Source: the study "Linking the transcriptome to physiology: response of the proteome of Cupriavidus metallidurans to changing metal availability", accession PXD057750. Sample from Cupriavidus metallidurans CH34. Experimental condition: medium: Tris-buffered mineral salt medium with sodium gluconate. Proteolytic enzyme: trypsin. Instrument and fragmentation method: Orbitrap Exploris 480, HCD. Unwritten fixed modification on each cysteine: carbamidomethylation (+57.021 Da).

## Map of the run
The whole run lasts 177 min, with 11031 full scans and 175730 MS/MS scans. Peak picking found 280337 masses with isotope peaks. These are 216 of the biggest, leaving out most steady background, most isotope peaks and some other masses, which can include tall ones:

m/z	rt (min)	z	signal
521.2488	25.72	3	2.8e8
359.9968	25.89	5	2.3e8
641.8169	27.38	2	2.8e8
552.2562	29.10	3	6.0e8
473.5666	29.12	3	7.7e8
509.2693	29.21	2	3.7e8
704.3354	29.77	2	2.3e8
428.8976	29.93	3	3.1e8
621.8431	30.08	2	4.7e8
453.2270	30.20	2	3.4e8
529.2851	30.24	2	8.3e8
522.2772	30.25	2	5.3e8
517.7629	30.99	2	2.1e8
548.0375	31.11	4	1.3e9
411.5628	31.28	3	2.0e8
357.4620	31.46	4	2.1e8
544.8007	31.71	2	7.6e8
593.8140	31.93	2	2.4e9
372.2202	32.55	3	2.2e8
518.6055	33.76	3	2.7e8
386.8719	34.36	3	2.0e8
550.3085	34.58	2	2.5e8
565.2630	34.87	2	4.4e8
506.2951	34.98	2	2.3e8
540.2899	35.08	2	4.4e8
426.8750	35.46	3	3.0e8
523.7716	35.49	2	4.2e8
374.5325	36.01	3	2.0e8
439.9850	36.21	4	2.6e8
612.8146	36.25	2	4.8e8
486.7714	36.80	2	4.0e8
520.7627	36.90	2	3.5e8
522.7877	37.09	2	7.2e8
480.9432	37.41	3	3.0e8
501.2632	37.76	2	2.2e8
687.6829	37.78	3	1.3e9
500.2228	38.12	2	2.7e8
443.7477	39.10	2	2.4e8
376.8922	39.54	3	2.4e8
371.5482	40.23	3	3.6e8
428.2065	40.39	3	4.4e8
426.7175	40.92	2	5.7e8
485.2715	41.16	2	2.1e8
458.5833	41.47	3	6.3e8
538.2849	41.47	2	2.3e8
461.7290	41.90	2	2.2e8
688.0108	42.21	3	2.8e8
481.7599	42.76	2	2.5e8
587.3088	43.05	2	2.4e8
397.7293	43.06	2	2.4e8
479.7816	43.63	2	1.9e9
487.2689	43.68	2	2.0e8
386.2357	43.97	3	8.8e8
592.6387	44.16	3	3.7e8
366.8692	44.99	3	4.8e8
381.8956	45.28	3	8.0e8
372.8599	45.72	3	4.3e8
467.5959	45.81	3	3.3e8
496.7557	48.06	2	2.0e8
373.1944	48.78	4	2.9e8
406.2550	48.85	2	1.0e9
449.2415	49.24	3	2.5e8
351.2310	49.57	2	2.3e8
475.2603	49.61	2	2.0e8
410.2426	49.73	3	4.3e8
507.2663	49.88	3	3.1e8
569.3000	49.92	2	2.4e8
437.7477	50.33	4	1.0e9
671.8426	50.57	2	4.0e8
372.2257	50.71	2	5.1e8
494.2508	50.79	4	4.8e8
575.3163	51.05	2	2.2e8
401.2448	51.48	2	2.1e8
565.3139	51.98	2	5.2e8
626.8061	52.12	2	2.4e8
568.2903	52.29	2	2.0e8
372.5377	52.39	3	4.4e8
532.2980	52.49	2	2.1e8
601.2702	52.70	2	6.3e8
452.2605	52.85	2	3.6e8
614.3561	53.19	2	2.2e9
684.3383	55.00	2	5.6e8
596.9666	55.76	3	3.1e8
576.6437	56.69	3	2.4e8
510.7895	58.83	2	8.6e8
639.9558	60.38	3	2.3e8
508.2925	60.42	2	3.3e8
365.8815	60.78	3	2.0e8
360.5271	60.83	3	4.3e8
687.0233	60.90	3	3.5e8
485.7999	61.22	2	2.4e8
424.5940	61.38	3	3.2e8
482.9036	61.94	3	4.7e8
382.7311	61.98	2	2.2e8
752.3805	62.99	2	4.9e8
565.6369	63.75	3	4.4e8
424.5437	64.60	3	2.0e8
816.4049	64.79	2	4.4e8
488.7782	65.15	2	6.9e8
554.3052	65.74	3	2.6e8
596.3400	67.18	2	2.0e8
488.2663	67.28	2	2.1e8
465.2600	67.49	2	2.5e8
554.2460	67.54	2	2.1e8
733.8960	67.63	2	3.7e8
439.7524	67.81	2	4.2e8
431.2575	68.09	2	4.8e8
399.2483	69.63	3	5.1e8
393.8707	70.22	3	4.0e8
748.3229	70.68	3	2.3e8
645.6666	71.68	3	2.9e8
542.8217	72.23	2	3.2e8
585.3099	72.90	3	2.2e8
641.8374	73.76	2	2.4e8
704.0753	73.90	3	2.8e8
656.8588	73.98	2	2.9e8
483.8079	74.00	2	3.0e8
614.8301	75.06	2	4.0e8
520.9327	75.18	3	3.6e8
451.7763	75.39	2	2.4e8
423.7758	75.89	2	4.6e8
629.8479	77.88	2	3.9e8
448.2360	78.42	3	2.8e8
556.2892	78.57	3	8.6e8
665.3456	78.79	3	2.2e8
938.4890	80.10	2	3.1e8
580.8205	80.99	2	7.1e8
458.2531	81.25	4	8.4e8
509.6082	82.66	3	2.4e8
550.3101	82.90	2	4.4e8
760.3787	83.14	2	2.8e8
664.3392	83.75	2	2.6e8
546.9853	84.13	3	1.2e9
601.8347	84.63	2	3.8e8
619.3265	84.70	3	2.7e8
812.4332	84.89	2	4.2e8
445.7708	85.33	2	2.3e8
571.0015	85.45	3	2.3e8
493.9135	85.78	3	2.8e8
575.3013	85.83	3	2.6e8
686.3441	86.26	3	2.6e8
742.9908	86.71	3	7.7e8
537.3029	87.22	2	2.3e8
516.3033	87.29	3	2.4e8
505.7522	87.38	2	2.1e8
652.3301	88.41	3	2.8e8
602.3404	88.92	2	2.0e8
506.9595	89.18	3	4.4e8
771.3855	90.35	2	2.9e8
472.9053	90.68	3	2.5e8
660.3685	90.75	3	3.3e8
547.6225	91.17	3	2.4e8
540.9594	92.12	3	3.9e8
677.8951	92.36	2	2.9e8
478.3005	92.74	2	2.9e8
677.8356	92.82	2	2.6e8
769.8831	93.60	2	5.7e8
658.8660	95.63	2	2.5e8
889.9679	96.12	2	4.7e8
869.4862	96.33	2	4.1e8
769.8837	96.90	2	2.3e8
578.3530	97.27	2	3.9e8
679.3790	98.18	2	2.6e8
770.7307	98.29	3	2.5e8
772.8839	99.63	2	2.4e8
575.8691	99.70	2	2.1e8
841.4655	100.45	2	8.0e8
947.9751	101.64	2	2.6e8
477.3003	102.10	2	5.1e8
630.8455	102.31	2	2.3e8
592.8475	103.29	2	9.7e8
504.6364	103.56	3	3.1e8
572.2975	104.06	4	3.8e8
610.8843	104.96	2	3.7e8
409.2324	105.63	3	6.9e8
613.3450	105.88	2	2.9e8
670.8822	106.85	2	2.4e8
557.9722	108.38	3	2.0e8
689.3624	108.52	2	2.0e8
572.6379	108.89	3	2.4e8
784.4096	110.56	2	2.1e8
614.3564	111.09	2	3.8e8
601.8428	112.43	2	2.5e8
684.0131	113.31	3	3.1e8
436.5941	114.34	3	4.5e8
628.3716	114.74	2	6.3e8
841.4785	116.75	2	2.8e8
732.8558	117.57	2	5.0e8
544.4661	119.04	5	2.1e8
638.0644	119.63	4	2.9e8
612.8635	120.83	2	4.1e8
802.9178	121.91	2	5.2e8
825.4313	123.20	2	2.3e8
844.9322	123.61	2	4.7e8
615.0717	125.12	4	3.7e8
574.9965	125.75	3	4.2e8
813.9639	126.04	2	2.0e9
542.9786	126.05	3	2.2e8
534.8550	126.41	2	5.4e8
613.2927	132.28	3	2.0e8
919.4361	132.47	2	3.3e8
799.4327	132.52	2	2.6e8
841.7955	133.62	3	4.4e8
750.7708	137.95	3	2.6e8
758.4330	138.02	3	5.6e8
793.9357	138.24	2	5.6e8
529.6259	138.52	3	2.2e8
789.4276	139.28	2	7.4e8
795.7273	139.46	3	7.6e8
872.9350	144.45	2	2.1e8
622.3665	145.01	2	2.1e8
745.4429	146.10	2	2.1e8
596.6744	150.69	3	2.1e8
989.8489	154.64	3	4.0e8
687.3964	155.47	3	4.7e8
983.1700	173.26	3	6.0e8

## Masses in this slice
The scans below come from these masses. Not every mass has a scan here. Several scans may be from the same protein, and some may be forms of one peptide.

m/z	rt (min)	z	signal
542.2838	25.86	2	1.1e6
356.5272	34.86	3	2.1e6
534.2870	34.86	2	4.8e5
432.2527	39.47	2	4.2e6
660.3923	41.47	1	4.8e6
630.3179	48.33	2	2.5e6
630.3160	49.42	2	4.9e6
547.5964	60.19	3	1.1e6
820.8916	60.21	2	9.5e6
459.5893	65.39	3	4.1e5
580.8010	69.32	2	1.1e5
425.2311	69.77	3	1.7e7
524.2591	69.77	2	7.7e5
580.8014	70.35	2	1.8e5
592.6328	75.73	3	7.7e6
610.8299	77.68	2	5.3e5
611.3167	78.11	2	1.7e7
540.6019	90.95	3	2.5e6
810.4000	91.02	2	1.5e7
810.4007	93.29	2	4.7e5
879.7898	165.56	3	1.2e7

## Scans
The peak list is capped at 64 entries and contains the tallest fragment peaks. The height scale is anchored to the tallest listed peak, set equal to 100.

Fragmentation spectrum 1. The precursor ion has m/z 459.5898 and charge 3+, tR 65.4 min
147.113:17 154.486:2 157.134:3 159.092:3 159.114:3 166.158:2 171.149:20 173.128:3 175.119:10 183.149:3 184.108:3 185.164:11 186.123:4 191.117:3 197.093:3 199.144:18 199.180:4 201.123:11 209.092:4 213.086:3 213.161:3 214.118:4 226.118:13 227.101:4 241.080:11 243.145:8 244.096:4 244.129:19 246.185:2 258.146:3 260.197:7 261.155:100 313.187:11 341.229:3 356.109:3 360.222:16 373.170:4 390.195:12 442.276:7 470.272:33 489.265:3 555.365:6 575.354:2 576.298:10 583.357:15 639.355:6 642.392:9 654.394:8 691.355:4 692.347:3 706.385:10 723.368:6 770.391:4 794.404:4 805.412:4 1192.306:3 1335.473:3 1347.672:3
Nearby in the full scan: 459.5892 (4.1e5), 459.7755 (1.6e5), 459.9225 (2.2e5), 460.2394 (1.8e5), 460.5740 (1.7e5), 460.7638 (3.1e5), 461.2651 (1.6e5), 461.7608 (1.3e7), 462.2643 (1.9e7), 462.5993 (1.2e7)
Rank 1: RLAEIAFSVNEK
ID confidence: 0.99
Matched peaks:
* 147.11 = y1
* 258.15 = y2-H2O
* 341.23 = b3
* 373.17 = y3-NH3
* 390.20 = y3
* 442.28 = a4
* 470.27 = b4
* 489.27 = y4
* 555.37 = a5
* 576.30 = y5
* 583.36 = b5
* 654.39 = b6
* 723.37 = y6
* 794.40 = y7

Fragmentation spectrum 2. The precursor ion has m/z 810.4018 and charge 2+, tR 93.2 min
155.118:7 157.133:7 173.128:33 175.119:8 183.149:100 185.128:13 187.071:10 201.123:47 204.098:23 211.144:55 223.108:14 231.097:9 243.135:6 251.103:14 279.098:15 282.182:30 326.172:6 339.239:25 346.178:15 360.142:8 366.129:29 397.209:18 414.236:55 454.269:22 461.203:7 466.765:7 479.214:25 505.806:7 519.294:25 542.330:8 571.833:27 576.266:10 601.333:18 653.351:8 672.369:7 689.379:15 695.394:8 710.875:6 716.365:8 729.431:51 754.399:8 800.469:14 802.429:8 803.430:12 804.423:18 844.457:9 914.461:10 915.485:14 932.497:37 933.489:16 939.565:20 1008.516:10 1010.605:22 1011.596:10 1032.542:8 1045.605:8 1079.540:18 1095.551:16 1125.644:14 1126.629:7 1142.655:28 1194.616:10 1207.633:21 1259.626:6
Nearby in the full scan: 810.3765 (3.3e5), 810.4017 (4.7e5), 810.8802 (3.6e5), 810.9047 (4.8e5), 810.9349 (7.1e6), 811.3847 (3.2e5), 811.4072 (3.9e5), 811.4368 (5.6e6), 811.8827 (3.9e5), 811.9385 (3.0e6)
Rank 1: TEEVELQFSPDGIR
ID confidence: 0.90
Matched peaks:
* 175.12 = y1
* 231.10 = b2
* 360.14 = b3
* 1032.54 = y9

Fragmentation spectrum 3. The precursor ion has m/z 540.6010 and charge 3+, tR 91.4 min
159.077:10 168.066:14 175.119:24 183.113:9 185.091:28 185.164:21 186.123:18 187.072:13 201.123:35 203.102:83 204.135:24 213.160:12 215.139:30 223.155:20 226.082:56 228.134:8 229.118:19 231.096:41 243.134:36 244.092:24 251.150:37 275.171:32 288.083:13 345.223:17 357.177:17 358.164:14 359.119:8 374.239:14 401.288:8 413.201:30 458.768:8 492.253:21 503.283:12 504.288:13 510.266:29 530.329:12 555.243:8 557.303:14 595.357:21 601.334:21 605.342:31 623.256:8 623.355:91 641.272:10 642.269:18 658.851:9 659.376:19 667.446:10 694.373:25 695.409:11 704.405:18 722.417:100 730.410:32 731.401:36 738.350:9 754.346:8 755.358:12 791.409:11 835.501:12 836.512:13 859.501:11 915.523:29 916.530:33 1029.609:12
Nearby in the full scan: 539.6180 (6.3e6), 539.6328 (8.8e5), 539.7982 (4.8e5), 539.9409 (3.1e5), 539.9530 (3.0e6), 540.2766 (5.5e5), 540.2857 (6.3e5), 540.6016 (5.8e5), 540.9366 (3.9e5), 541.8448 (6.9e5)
Rank 1: TEEVELQFSPDGIR
ID confidence: 0.90
Matched peaks:
* 175.12 = y1
* 203.10 = a2
* 231.10 = b2
* 345.22 = y3
* 557.30 = y5
* 791.41 = y7

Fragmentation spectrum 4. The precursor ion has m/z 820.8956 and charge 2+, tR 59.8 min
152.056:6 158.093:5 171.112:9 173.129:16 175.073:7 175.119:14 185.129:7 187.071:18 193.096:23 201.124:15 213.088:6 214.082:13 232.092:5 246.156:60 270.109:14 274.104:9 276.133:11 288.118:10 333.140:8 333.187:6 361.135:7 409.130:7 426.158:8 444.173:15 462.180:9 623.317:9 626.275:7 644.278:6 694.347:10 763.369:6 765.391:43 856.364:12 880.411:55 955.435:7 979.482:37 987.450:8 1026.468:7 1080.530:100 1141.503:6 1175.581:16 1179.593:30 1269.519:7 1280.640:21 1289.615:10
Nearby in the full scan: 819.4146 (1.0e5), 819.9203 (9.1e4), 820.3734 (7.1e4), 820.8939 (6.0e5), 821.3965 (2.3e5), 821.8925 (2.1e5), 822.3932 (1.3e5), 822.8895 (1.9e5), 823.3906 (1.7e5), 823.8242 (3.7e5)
Rank 1: SSGETVTVDAAYVDAR
ID confidence: 0.99
Matched peaks:
* 158.09 = y1-NH3
* 173.13 = TV-CO internal
* 175.07 = b2
* 175.12 = y1
* 187.07 = GE internal
* 201.12 = TV internal
* 214.08 = b3-H2O
* 232.09 = b3
* 246.16 = y2
* 270.11 = GET-H2O internal
* 274.10 = SGE internal
* 288.12 = GET internal
* 333.14 = a4
* 361.14 = b4
* 444.17 = b5-H2O
* 462.18 = b5
* 623.32 = y5
* 644.28 = b7-H2O
* 694.35 = y6
* 765.39 = y7
* 880.41 = y8
* 979.48 = y9
* 1080.53 = y10
* 1179.59 = y11
* 1280.64 = y12

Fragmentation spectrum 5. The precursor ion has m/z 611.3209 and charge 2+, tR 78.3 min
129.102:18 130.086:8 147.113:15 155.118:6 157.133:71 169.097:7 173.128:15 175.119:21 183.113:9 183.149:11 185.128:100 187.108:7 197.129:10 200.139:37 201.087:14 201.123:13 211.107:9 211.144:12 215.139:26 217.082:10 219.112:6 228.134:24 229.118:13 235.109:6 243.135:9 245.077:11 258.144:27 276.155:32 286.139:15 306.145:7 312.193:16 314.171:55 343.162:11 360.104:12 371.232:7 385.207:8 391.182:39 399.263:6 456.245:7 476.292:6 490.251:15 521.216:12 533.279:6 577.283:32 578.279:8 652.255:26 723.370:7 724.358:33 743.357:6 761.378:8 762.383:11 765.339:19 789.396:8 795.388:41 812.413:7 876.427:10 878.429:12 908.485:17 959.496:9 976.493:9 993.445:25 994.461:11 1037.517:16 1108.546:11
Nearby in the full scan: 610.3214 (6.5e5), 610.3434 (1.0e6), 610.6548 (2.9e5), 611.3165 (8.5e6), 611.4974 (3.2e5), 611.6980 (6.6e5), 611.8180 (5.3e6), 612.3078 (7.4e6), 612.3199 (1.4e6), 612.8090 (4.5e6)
Rank 1: LAEIAFSVN[+0.9840]EK
ID confidence: 0.99
Matched peaks:
* 129.10 = y1-H2O
* 130.09 = y1-NH3
* 147.11 = y1
* 157.13 = a2
* 169.10 = SV-H2O internal
* 185.13 = b2
* 187.11 = SV internal
* 201.09 = AE internal
* 215.14 = EI-CO internal
* 217.08 = N[+0.9840]E-CO internal
* 219.11 = AF internal
* 235.11 = FS internal
* 243.14 = EI internal
* 245.08 = N[+0.9840]E internal
* 258.14 = y2-H2O
* 276.16 = y2
* 306.15 = AFS internal
* 314.17 = b3
* 385.21 = AEIA internal
* 391.18 = y3
* 490.25 = y4
* 577.28 = y5
* 724.36 = y6
* 795.39 = y7
* 1037.52 = y9
* 1108.55 = y10

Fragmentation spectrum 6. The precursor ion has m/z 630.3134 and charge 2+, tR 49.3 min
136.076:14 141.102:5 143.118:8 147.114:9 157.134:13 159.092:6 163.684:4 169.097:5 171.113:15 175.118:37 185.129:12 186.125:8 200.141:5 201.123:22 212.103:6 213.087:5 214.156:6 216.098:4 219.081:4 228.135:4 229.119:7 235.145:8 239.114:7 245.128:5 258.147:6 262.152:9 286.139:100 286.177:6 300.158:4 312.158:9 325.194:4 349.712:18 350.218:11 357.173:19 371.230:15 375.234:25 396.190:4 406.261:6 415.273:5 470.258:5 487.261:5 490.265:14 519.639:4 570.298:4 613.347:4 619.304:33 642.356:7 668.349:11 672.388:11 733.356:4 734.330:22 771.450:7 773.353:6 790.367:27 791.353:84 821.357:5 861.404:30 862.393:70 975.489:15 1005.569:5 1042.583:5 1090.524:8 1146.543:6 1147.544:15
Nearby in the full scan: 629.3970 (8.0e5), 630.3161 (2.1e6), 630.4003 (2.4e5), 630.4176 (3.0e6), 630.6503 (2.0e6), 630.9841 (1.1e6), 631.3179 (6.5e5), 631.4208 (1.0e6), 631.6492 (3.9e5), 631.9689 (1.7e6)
Rank 1: LGDLAGNEDLSR
ID confidence: 0.99
Matched peaks:
* 143.12 = a2
* 171.11 = b2
* 175.12 = y1
* 245.13 = y2-NH3
* 258.15 = a3
* 262.15 = y2
* 286.14 = b3
* 375.23 = y3
* 470.26 = b5
* 490.27 = y4
* 619.30 = y5
* 733.36 = y6
* 773.35 = y7-NH3
* 790.37 = y7
* 861.40 = y8
* 1146.54 = y11

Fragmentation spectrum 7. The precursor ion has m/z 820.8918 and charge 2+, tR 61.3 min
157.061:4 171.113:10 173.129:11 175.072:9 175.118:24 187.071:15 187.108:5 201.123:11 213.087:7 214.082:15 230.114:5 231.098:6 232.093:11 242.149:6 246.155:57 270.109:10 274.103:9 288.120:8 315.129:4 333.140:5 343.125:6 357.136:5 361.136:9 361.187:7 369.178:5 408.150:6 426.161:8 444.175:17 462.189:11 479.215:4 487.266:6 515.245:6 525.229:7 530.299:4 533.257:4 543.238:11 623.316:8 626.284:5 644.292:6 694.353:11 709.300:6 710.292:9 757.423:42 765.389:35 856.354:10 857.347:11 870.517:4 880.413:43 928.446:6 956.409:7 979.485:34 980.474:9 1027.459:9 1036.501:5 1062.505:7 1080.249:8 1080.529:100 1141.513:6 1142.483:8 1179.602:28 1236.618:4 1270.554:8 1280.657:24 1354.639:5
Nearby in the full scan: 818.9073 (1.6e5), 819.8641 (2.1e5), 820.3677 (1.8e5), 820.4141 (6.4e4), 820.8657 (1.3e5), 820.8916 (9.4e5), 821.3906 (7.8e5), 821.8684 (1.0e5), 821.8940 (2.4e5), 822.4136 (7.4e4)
Same precursor as scan 4, but 2 min later. Shared peaks include that scan's y5, y6, y7, y8, y9, y10, y11 and y12.
Rank 1: SSGETVTVDAAYVDAR
ID confidence: 0.99
Matched peaks:
* 157.06 = b2-H2O
* 173.13 = TV-CO internal
* 175.07 = b2
* 175.12 = y1
* 187.07 = GE internal
* 201.12 = TV internal
* 213.09 = ET-H2O internal
* 214.08 = b3-H2O
* 231.10 = ET internal
* 232.09 = b3
* 246.16 = y2
* 270.11 = GET-H2O internal
* 274.10 = SGE internal
* 288.12 = GET internal
* 333.14 = a4
* 343.13 = b4-H2O
* 361.14 = b4
* 361.19 = y3
* 444.18 = b5-H2O
* 462.19 = b5
* 543.24 = b6-H2O
* 623.32 = y5
* 644.29 = b7-H2O
* 694.35 = y6
* 765.39 = y7
* 880.41 = y8
* 979.49 = y9
* 1080.53 = y10
* 1179.60 = y11
* 1280.66 = y12

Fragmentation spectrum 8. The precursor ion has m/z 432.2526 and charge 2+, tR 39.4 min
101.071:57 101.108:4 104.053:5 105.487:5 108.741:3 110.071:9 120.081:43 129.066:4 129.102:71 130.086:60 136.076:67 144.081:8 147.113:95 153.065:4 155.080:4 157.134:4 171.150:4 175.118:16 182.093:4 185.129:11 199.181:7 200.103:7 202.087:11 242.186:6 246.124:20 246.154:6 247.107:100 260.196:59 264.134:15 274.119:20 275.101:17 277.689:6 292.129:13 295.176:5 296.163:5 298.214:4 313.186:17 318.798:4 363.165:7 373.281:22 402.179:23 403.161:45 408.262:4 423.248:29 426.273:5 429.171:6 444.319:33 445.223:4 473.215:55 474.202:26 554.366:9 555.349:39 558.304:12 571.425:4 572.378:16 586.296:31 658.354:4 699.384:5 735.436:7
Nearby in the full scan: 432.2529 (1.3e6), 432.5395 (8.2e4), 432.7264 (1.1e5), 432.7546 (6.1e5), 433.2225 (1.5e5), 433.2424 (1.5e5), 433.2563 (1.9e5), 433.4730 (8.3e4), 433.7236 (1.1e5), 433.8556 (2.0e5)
Rank 1: QYQALLK
ID confidence: 0.99
Matched peaks:
* 101.07 = a1
* 101.11 = Imm-K
* 129.10 = y1-H2O
* 130.09 = y1-NH3
* 136.08 = Imm-Y
* 147.11 = y1
* 157.13 = AL-CO internal
* 185.13 = AL internal
* 200.10 = QA internal
* 242.19 = y2-H2O
* 260.20 = y2
* 264.13 = a2
* 274.12 = b2-H2O
* 275.10 = b2-NH3
* 292.13 = b2
* 298.21 = ALL internal
* 313.19 = QAL internal
* 363.17 = YQA internal
* 373.28 = y3
* 402.18 = b3-H2O
* 403.16 = b3-NH3
* 423.25 = prec-H2O^2
* 426.27 = QALL internal
* 444.32 = y4
* 473.22 = b4-H2O
* 474.20 = b4-NH3
* 555.35 = y5-NH3
* 572.38 = y5
* 586.30 = b5-H2O
* 699.38 = b6-H2O
* 735.44 = y6

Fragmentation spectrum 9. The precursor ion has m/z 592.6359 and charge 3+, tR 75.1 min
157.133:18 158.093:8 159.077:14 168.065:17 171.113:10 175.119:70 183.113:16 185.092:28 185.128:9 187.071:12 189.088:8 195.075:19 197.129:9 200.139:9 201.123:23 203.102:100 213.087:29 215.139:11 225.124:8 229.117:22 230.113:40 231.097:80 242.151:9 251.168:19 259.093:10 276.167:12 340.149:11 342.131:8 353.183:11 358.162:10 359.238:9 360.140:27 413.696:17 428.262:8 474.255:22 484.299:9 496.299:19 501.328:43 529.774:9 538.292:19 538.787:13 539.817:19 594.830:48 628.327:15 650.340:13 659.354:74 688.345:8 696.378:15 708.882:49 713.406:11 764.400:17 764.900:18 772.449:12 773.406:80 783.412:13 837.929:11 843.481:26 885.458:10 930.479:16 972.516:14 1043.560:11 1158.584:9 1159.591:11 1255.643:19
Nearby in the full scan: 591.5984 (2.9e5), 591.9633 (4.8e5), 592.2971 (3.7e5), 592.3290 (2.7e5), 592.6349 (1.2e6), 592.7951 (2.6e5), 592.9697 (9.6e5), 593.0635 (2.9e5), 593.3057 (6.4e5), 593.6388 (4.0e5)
Against scan 2, the neutral mass is about 156.10 Da heavier. The peaks in common include that scan's b2, b3 and y1.
Rank 1: TEEVELQFSPDGIRR
ID confidence: 0.99
Matched peaks:
* 158.09 = y1-NH3
* 171.11 = GI internal
* 175.12 = y1
* 185.09 = SP internal
* 201.12 = EV-CO internal
* 203.10 = a2
* 213.09 = b2-H2O
* 229.12 = EV internal
* 231.10 = b2
* 242.15 = LQ internal
* 251.17 = y4^2
* 259.09 = EE internal
* 340.15 = EEV-H2O internal
* 342.13 = b3-H2O
* 358.16 = EEV internal
* 360.14 = b3
* 474.26 = y8^2
* 484.30 = y4-NH3
* 501.33 = y4
* 529.77 = y9-NH3^2
* 538.29 = y9^2
* 594.83 = y10^2
* 650.34 = y11-H2O^2
* 659.35 = y11^2
* 696.38 = y6-NH3
* 708.88 = y12^2
* 713.41 = y6
* 764.40 = y13-H2O^2
* 764.90 = y13-NH3^2
* 773.41 = y13^2
* 783.41 = y7-NH3
* 837.93 = y14^2
* 930.48 = y8-NH3
Likely co-fragmented peptide: TQTSTPDAEALYHALR/3 at m/z 591.96, with b2 230.11, y3 359.24, y4 496.30, y6 772.45, y7 843.48, y9 1043.56, y10 1158.58, y11 1255.64

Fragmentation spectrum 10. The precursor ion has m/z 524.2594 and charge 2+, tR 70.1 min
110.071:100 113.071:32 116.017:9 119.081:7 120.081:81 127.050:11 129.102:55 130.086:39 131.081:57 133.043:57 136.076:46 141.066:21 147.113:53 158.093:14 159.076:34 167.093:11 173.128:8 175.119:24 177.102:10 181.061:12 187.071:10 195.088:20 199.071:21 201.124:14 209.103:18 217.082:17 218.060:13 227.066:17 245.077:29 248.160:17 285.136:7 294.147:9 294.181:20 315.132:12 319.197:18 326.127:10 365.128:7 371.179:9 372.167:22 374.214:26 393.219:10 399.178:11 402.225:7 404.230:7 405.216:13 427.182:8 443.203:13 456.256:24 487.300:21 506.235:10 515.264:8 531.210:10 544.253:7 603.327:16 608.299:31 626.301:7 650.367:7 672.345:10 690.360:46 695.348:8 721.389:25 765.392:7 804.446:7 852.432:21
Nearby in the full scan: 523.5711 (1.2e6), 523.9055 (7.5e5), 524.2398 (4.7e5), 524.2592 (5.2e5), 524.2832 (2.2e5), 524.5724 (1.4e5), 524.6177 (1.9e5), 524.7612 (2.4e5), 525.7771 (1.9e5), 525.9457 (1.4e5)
Rank 1: EDLSFHATK
ID confidence: 0.99
Matched peaks:
* 110.07 = Imm-H
* 120.08 = Imm-F
* 129.10 = y1-H2O
* 130.09 = y1-NH3
* 147.11 = y1
* 217.08 = a2
* 227.07 = b2-H2O
* 245.08 = b2
* 248.16 = y2
* 319.20 = y3
* 372.17 = SFH internal
* 393.22 = y7-H2O^2
* 402.23 = y7^2
* 427.18 = b4-H2O
* 443.20 = SFHA internal
* 456.26 = y4
* 603.33 = y5
* 672.35 = y6-H2O
* 690.36 = y6

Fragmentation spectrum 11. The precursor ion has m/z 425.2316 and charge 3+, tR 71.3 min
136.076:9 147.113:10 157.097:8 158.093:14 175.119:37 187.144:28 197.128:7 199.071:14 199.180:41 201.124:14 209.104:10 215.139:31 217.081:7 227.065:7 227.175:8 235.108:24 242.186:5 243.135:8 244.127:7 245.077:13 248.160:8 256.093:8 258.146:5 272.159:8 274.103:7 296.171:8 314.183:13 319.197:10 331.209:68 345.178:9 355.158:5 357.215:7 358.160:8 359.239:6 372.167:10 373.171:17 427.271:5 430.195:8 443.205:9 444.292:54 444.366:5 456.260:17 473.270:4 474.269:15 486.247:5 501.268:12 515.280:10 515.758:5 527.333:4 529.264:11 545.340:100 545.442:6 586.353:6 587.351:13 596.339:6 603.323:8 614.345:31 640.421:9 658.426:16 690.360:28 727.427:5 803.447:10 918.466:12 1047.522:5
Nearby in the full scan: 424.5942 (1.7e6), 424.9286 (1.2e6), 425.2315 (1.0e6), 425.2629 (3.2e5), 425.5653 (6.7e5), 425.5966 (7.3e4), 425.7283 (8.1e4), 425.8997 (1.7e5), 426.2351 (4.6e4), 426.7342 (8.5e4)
Relative to scan 10, the neutral mass is about 226.17 Da heavier. The two peak together, so the shorter may have broken off the longer in the ion source. The peaks in common include scan 10's y1, y2, y3, y4, y5 and y6.
Rank 1: LLEDLSFHATK
ID confidence: 0.99
Matched peaks:
* 147.11 = y1
* 199.18 = a2
* 227.18 = b2
* 248.16 = y2
* 319.20 = y3
* 456.26 = y4
* 603.32 = y5
* 690.36 = y6
* 803.45 = y7
* 918.47 = y8
* 1047.52 = y9
Likely co-fragmented peptide: IKDTGVITLGVR/3 at m/z 424.59, with y1 175.12, b2 242.19, y3 331.21, b3 357.22, y4 444.29, b5 515.28, y5 545.34, y6 658.43

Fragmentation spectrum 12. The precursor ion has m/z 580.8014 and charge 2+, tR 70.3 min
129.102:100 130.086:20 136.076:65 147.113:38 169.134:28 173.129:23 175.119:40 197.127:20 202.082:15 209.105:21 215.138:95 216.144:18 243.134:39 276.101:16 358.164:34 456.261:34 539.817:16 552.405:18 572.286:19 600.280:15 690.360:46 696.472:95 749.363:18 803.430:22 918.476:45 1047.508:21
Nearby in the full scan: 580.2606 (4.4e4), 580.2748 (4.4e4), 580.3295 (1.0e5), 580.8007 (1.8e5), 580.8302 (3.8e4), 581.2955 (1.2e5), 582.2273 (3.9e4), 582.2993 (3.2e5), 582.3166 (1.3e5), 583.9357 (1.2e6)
Relative to scan 10, the neutral mass is about 113.08 Da heavier. Recurring here: scan 10's y1, y4 and y6. Moved by the same mass: that scan's b2 to 358.16 (b3 here).
Rank 1: LEDLSFHATK
ID confidence: 0.99
Matched peaks:
* 129.10 = y1-H2O
* 130.09 = y1-NH3
* 147.11 = y1
* 209.11 = HA internal
* 215.14 = a2
* 243.13 = b2
* 358.16 = b3
* 456.26 = y4
* 572.29 = prec-NH3^2
* 690.36 = y6
* 803.43 = y7
* 918.48 = y8
* 1047.51 = y9

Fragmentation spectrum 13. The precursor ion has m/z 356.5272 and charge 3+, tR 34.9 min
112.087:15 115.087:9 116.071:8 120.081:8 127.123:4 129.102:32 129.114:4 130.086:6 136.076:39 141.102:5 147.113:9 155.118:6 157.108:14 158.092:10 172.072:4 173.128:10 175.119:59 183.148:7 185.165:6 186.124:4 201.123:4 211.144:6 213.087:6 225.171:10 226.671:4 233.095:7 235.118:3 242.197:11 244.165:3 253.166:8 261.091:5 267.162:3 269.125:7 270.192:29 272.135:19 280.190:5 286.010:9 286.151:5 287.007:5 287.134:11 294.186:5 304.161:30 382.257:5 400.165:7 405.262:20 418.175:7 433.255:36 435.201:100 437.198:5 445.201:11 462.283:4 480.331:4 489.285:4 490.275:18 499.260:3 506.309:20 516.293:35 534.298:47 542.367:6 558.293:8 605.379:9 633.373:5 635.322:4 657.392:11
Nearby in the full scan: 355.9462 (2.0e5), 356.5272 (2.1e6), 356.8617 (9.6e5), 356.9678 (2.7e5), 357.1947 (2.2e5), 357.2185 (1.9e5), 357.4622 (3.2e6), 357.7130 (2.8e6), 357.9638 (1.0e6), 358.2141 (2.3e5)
Rank 1: RLYTVMER
ID confidence: 0.99
Matched peaks:
* 112.09 = Imm-R-NH3
* 129.11 = a1
* 136.08 = Imm-Y
* 157.11 = y1-H2O
* 158.09 = y1-NH3
* 173.13 = TV-CO internal
* 175.12 = y1
* 201.12 = TV internal
* 233.10 = ME-CO internal
* 242.20 = a2
* 253.17 = b2-NH3
* 261.09 = ME internal
* 270.19 = b2
* 286.15 = y2-H2O
* 287.13 = y2-NH3
* 304.16 = y2
* 405.26 = a3
* 418.18 = y3-NH3
* 433.26 = b3
* 435.20 = y3
* 506.31 = a4
* 516.29 = b4-H2O
* 534.30 = b4
* 605.38 = a5
* 633.37 = b5
* 635.32 = y5

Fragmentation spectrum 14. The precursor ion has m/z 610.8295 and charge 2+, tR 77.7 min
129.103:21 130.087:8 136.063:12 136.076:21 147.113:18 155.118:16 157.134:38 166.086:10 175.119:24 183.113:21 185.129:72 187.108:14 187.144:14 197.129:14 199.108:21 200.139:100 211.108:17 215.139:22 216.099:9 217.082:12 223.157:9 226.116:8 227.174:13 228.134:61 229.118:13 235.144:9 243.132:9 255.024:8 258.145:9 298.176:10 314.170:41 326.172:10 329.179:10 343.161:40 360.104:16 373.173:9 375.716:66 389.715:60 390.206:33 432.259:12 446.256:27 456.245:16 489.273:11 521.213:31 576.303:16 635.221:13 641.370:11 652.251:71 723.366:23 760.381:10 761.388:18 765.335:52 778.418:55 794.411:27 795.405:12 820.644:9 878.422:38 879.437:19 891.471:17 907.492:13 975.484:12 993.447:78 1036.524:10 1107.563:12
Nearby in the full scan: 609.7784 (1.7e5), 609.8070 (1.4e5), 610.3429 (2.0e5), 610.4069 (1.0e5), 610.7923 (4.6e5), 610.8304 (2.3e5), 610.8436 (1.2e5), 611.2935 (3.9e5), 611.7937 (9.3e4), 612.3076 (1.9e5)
Compared with scan 5, this peptide measures about 0.98 Da lighter. The peaks in common include scan 5's b2, b3 and y1. Shifted by that mass: scan 5's y3 to 390.21, y4 to 489.27, y5 to 576.30, y6 to 723.37, y7 to 794.41.
Rank 1: LAEIAFSVNEK
ID confidence: 0.99
Matched peaks:
* 129.10 = y1-H2O
* 130.09 = y1-NH3
* 147.11 = y1
* 157.13 = a2
* 185.13 = b2
* 258.15 = y2-H2O
* 314.17 = b3
* 373.17 = y3-NH3
* 390.21 = y3
* 489.27 = y4
* 576.30 = y5
* 723.37 = y6
* 794.41 = y7
* 907.49 = y8
* 1036.52 = y9
* 1107.56 = y10
Likely co-fragmented peptide: NLDLIMGCER/2 at m/z 610.79, with y1 175.12, b2 228.13, b3 343.16, b4 456.25, y4 521.21, y5 652.25, y6 765.34, y7 878.42, y8 993.45

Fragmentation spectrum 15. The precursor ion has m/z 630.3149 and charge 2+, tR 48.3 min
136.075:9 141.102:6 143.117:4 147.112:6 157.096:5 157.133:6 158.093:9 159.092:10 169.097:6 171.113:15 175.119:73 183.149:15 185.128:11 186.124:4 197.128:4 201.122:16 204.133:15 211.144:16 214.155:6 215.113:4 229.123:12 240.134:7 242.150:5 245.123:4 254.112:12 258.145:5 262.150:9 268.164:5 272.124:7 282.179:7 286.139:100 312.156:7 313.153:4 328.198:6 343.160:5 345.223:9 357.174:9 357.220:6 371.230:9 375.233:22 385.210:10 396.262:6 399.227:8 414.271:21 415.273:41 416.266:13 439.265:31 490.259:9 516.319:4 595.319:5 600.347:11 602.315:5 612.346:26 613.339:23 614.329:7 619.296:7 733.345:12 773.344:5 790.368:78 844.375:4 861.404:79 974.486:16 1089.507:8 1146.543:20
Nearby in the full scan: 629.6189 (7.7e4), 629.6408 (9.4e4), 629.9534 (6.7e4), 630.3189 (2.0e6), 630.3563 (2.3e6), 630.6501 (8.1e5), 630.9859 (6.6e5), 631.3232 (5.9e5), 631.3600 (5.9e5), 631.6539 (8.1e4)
Same precursor as scan 6. Recurring here: that scan's y2, y3, y4, y5, y6, y7, y8 and y11.
Rank 1: LGDLAGNEDLSR
ID confidence: 0.99
Matched peaks:
* 143.12 = a2
* 157.13 = LA-CO internal
* 158.09 = y1-NH3
* 171.11 = b2
* 175.12 = y1
* 185.13 = LA internal
* 201.12 = LS internal
* 242.15 = LAG internal
* 245.12 = y2-NH3
* 258.15 = a3
* 262.15 = y2
* 286.14 = b3
* 357.17 = GDLA internal
* 357.22 = y3-H2O
* 371.23 = a4
* 375.23 = y3
* 399.23 = b4
* 490.26 = y4
* 619.30 = y5
* 733.35 = y6
* 773.34 = y7-NH3
* 790.37 = y7
* 844.38 = y8-NH3
* 861.40 = y8
* 974.49 = y9
* 1089.51 = y10
* 1146.54 = y11

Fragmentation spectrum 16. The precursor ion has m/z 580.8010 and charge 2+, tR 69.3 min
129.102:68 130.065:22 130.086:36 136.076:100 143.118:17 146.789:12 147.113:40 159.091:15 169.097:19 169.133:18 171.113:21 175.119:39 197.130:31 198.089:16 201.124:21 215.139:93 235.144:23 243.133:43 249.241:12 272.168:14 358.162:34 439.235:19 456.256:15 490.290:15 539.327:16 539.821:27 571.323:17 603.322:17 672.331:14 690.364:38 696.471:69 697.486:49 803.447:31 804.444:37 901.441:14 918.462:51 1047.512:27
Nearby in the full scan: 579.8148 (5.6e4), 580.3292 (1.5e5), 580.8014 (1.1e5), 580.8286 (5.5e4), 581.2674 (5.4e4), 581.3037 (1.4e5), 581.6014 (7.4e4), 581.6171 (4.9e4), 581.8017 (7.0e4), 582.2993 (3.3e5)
Same precursor as scan 12. Shared peaks include that scan's b2, b3, y1, y4, y6, y7, y8 and y9.
Rank 1: LEDLSFHATK
ID confidence: 0.99
Matched peaks:
* 129.10 = y1-H2O
* 130.09 = y1-NH3
* 147.11 = y1
* 215.14 = a2
* 243.13 = b2
* 358.16 = b3
* 439.24 = y4-NH3
* 456.26 = y4
* 603.32 = y5
* 690.36 = y6
* 803.45 = y7
* 901.44 = y8-NH3
* 918.46 = y8
* 1047.51 = y9

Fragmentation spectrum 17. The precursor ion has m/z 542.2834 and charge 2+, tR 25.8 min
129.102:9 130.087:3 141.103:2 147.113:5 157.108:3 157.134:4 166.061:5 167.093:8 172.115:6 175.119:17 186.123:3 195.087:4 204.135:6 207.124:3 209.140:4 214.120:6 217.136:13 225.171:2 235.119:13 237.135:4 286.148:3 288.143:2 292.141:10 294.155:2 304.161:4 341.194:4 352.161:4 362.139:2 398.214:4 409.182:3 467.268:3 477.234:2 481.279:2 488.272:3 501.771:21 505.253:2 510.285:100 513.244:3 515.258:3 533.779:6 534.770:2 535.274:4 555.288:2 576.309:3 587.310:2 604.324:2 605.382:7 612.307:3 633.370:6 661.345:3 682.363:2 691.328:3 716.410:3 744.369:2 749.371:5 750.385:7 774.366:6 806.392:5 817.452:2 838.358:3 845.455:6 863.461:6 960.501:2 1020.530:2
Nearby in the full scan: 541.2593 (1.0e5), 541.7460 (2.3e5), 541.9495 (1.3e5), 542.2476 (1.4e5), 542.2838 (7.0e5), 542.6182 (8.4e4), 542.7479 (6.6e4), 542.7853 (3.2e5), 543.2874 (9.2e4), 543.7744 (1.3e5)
Against scan 13, the neutral mass is about 15.99 Da heavier. The peaks in common include scan 13's b5, y1 and y2.
Rank 1: RLYTVM[+15.9949]ER
ID confidence: 0.90
Matched peaks:
* 157.11 = y1-H2O
* 175.12 = y1
* 286.15 = y2-H2O
* 304.16 = y2
* 510.29 = prec-CH4SO^2
* 533.78 = prec-NH3^2
* 587.31 = y5-CH4SO
* 633.37 = b5
* 716.41 = b6-CH4SO
* 845.46 = b7-CH4SO
* 863.46 = y7-CH4SO

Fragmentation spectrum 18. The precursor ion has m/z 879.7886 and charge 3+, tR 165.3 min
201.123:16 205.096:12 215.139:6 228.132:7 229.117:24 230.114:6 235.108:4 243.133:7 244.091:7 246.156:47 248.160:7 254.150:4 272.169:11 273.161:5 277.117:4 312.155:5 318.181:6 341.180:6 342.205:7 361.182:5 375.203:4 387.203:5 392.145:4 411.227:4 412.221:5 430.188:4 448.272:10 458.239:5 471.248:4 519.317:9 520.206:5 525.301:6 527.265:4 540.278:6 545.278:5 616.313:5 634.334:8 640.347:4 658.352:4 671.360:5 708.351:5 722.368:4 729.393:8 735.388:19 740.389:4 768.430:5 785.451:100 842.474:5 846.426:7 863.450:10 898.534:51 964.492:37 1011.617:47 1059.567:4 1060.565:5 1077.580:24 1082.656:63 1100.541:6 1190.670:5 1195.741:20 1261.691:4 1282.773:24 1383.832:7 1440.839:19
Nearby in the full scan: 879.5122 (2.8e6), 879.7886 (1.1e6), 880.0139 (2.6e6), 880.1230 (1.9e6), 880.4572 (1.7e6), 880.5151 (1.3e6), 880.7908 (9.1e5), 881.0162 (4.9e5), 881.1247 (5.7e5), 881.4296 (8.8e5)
Rank 1: VELESLSVQDFEAILTQTDASLTK
ID confidence: 0.99
Matched peaks:
* 201.12 = a2
* 229.12 = b2
* 248.16 = y2
* 342.21 = b3
* 392.15 = DFE internal
* 448.27 = y4
* 471.25 = b4
* 519.32 = y5
* 520.21 = QDFE internal
* 634.33 = y6
* 671.36 = b6
* 735.39 = y7
* 740.39 = b7-H2O
* 846.43 = y8-NH3
* 863.45 = y8
* 964.49 = y9
* 1059.57 = y10-H2O
* 1060.57 = y10-NH3
* 1077.58 = y10
* 1100.54 = b10
* 1190.67 = y11
* 1261.69 = y12
Likely co-fragmented peptide: GFIGTSLALLPTILDAR/2 at m/z 879.51, with b2 205.10, y2 246.16, b3 318.18, y3 361.18, b4 375.20, y7 785.45, y8 898.53, y9 1011.62, y10 1082.66, y11 1195.74, y12 1282.77, y14 1440.84

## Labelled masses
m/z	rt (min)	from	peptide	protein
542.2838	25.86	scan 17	RLYTVM[+15.9949]ER	hslU
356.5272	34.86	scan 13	RLYTVMER	hslU
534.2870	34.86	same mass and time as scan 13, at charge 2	RLYTVMER	hslU
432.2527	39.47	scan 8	QYQALLK	hslU
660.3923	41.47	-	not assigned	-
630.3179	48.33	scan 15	LGDLAGNEDLSR	hslU
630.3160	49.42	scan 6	LGDLAGNEDLSR	hslU
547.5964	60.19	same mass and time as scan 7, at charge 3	SSGETVTVDAAYVDAR	hslU
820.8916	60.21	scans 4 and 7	SSGETVTVDAAYVDAR	hslU
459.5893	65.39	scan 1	RLAEIAFSVNEK	hslU
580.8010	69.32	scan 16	LEDLSFHATK	hslU
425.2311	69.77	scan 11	LLEDLSFHATK	hslU
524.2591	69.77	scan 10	EDLSFHATK	hslU
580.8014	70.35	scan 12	LEDLSFHATK	hslU
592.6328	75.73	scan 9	TEEVELQFSPDGIRR	hslU
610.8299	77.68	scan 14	LAEIAFSVNEK	hslU
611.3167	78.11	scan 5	LAEIAFSVN[+0.9840]EK	hslU
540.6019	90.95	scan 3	TEEVELQFSPDGIR	hslU
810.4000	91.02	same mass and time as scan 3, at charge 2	TEEVELQFSPDGIR	hslU
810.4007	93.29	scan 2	TEEVELQFSPDGIR	hslU
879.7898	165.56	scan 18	VELESLSVQDFEAILTQTDASLTK	hslU

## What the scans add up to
- Scans 1, 2, 3, 4, 5, 6, 7, 8, 9, 10, 11, 12, 13, 14, 15, 16, 17 and 18: 12 peptides of ATP-dependent protease ATPase subunit HslU (hslU, Q1LS58). These scans cover residues 326-382 and 390-436 of its 439 residues.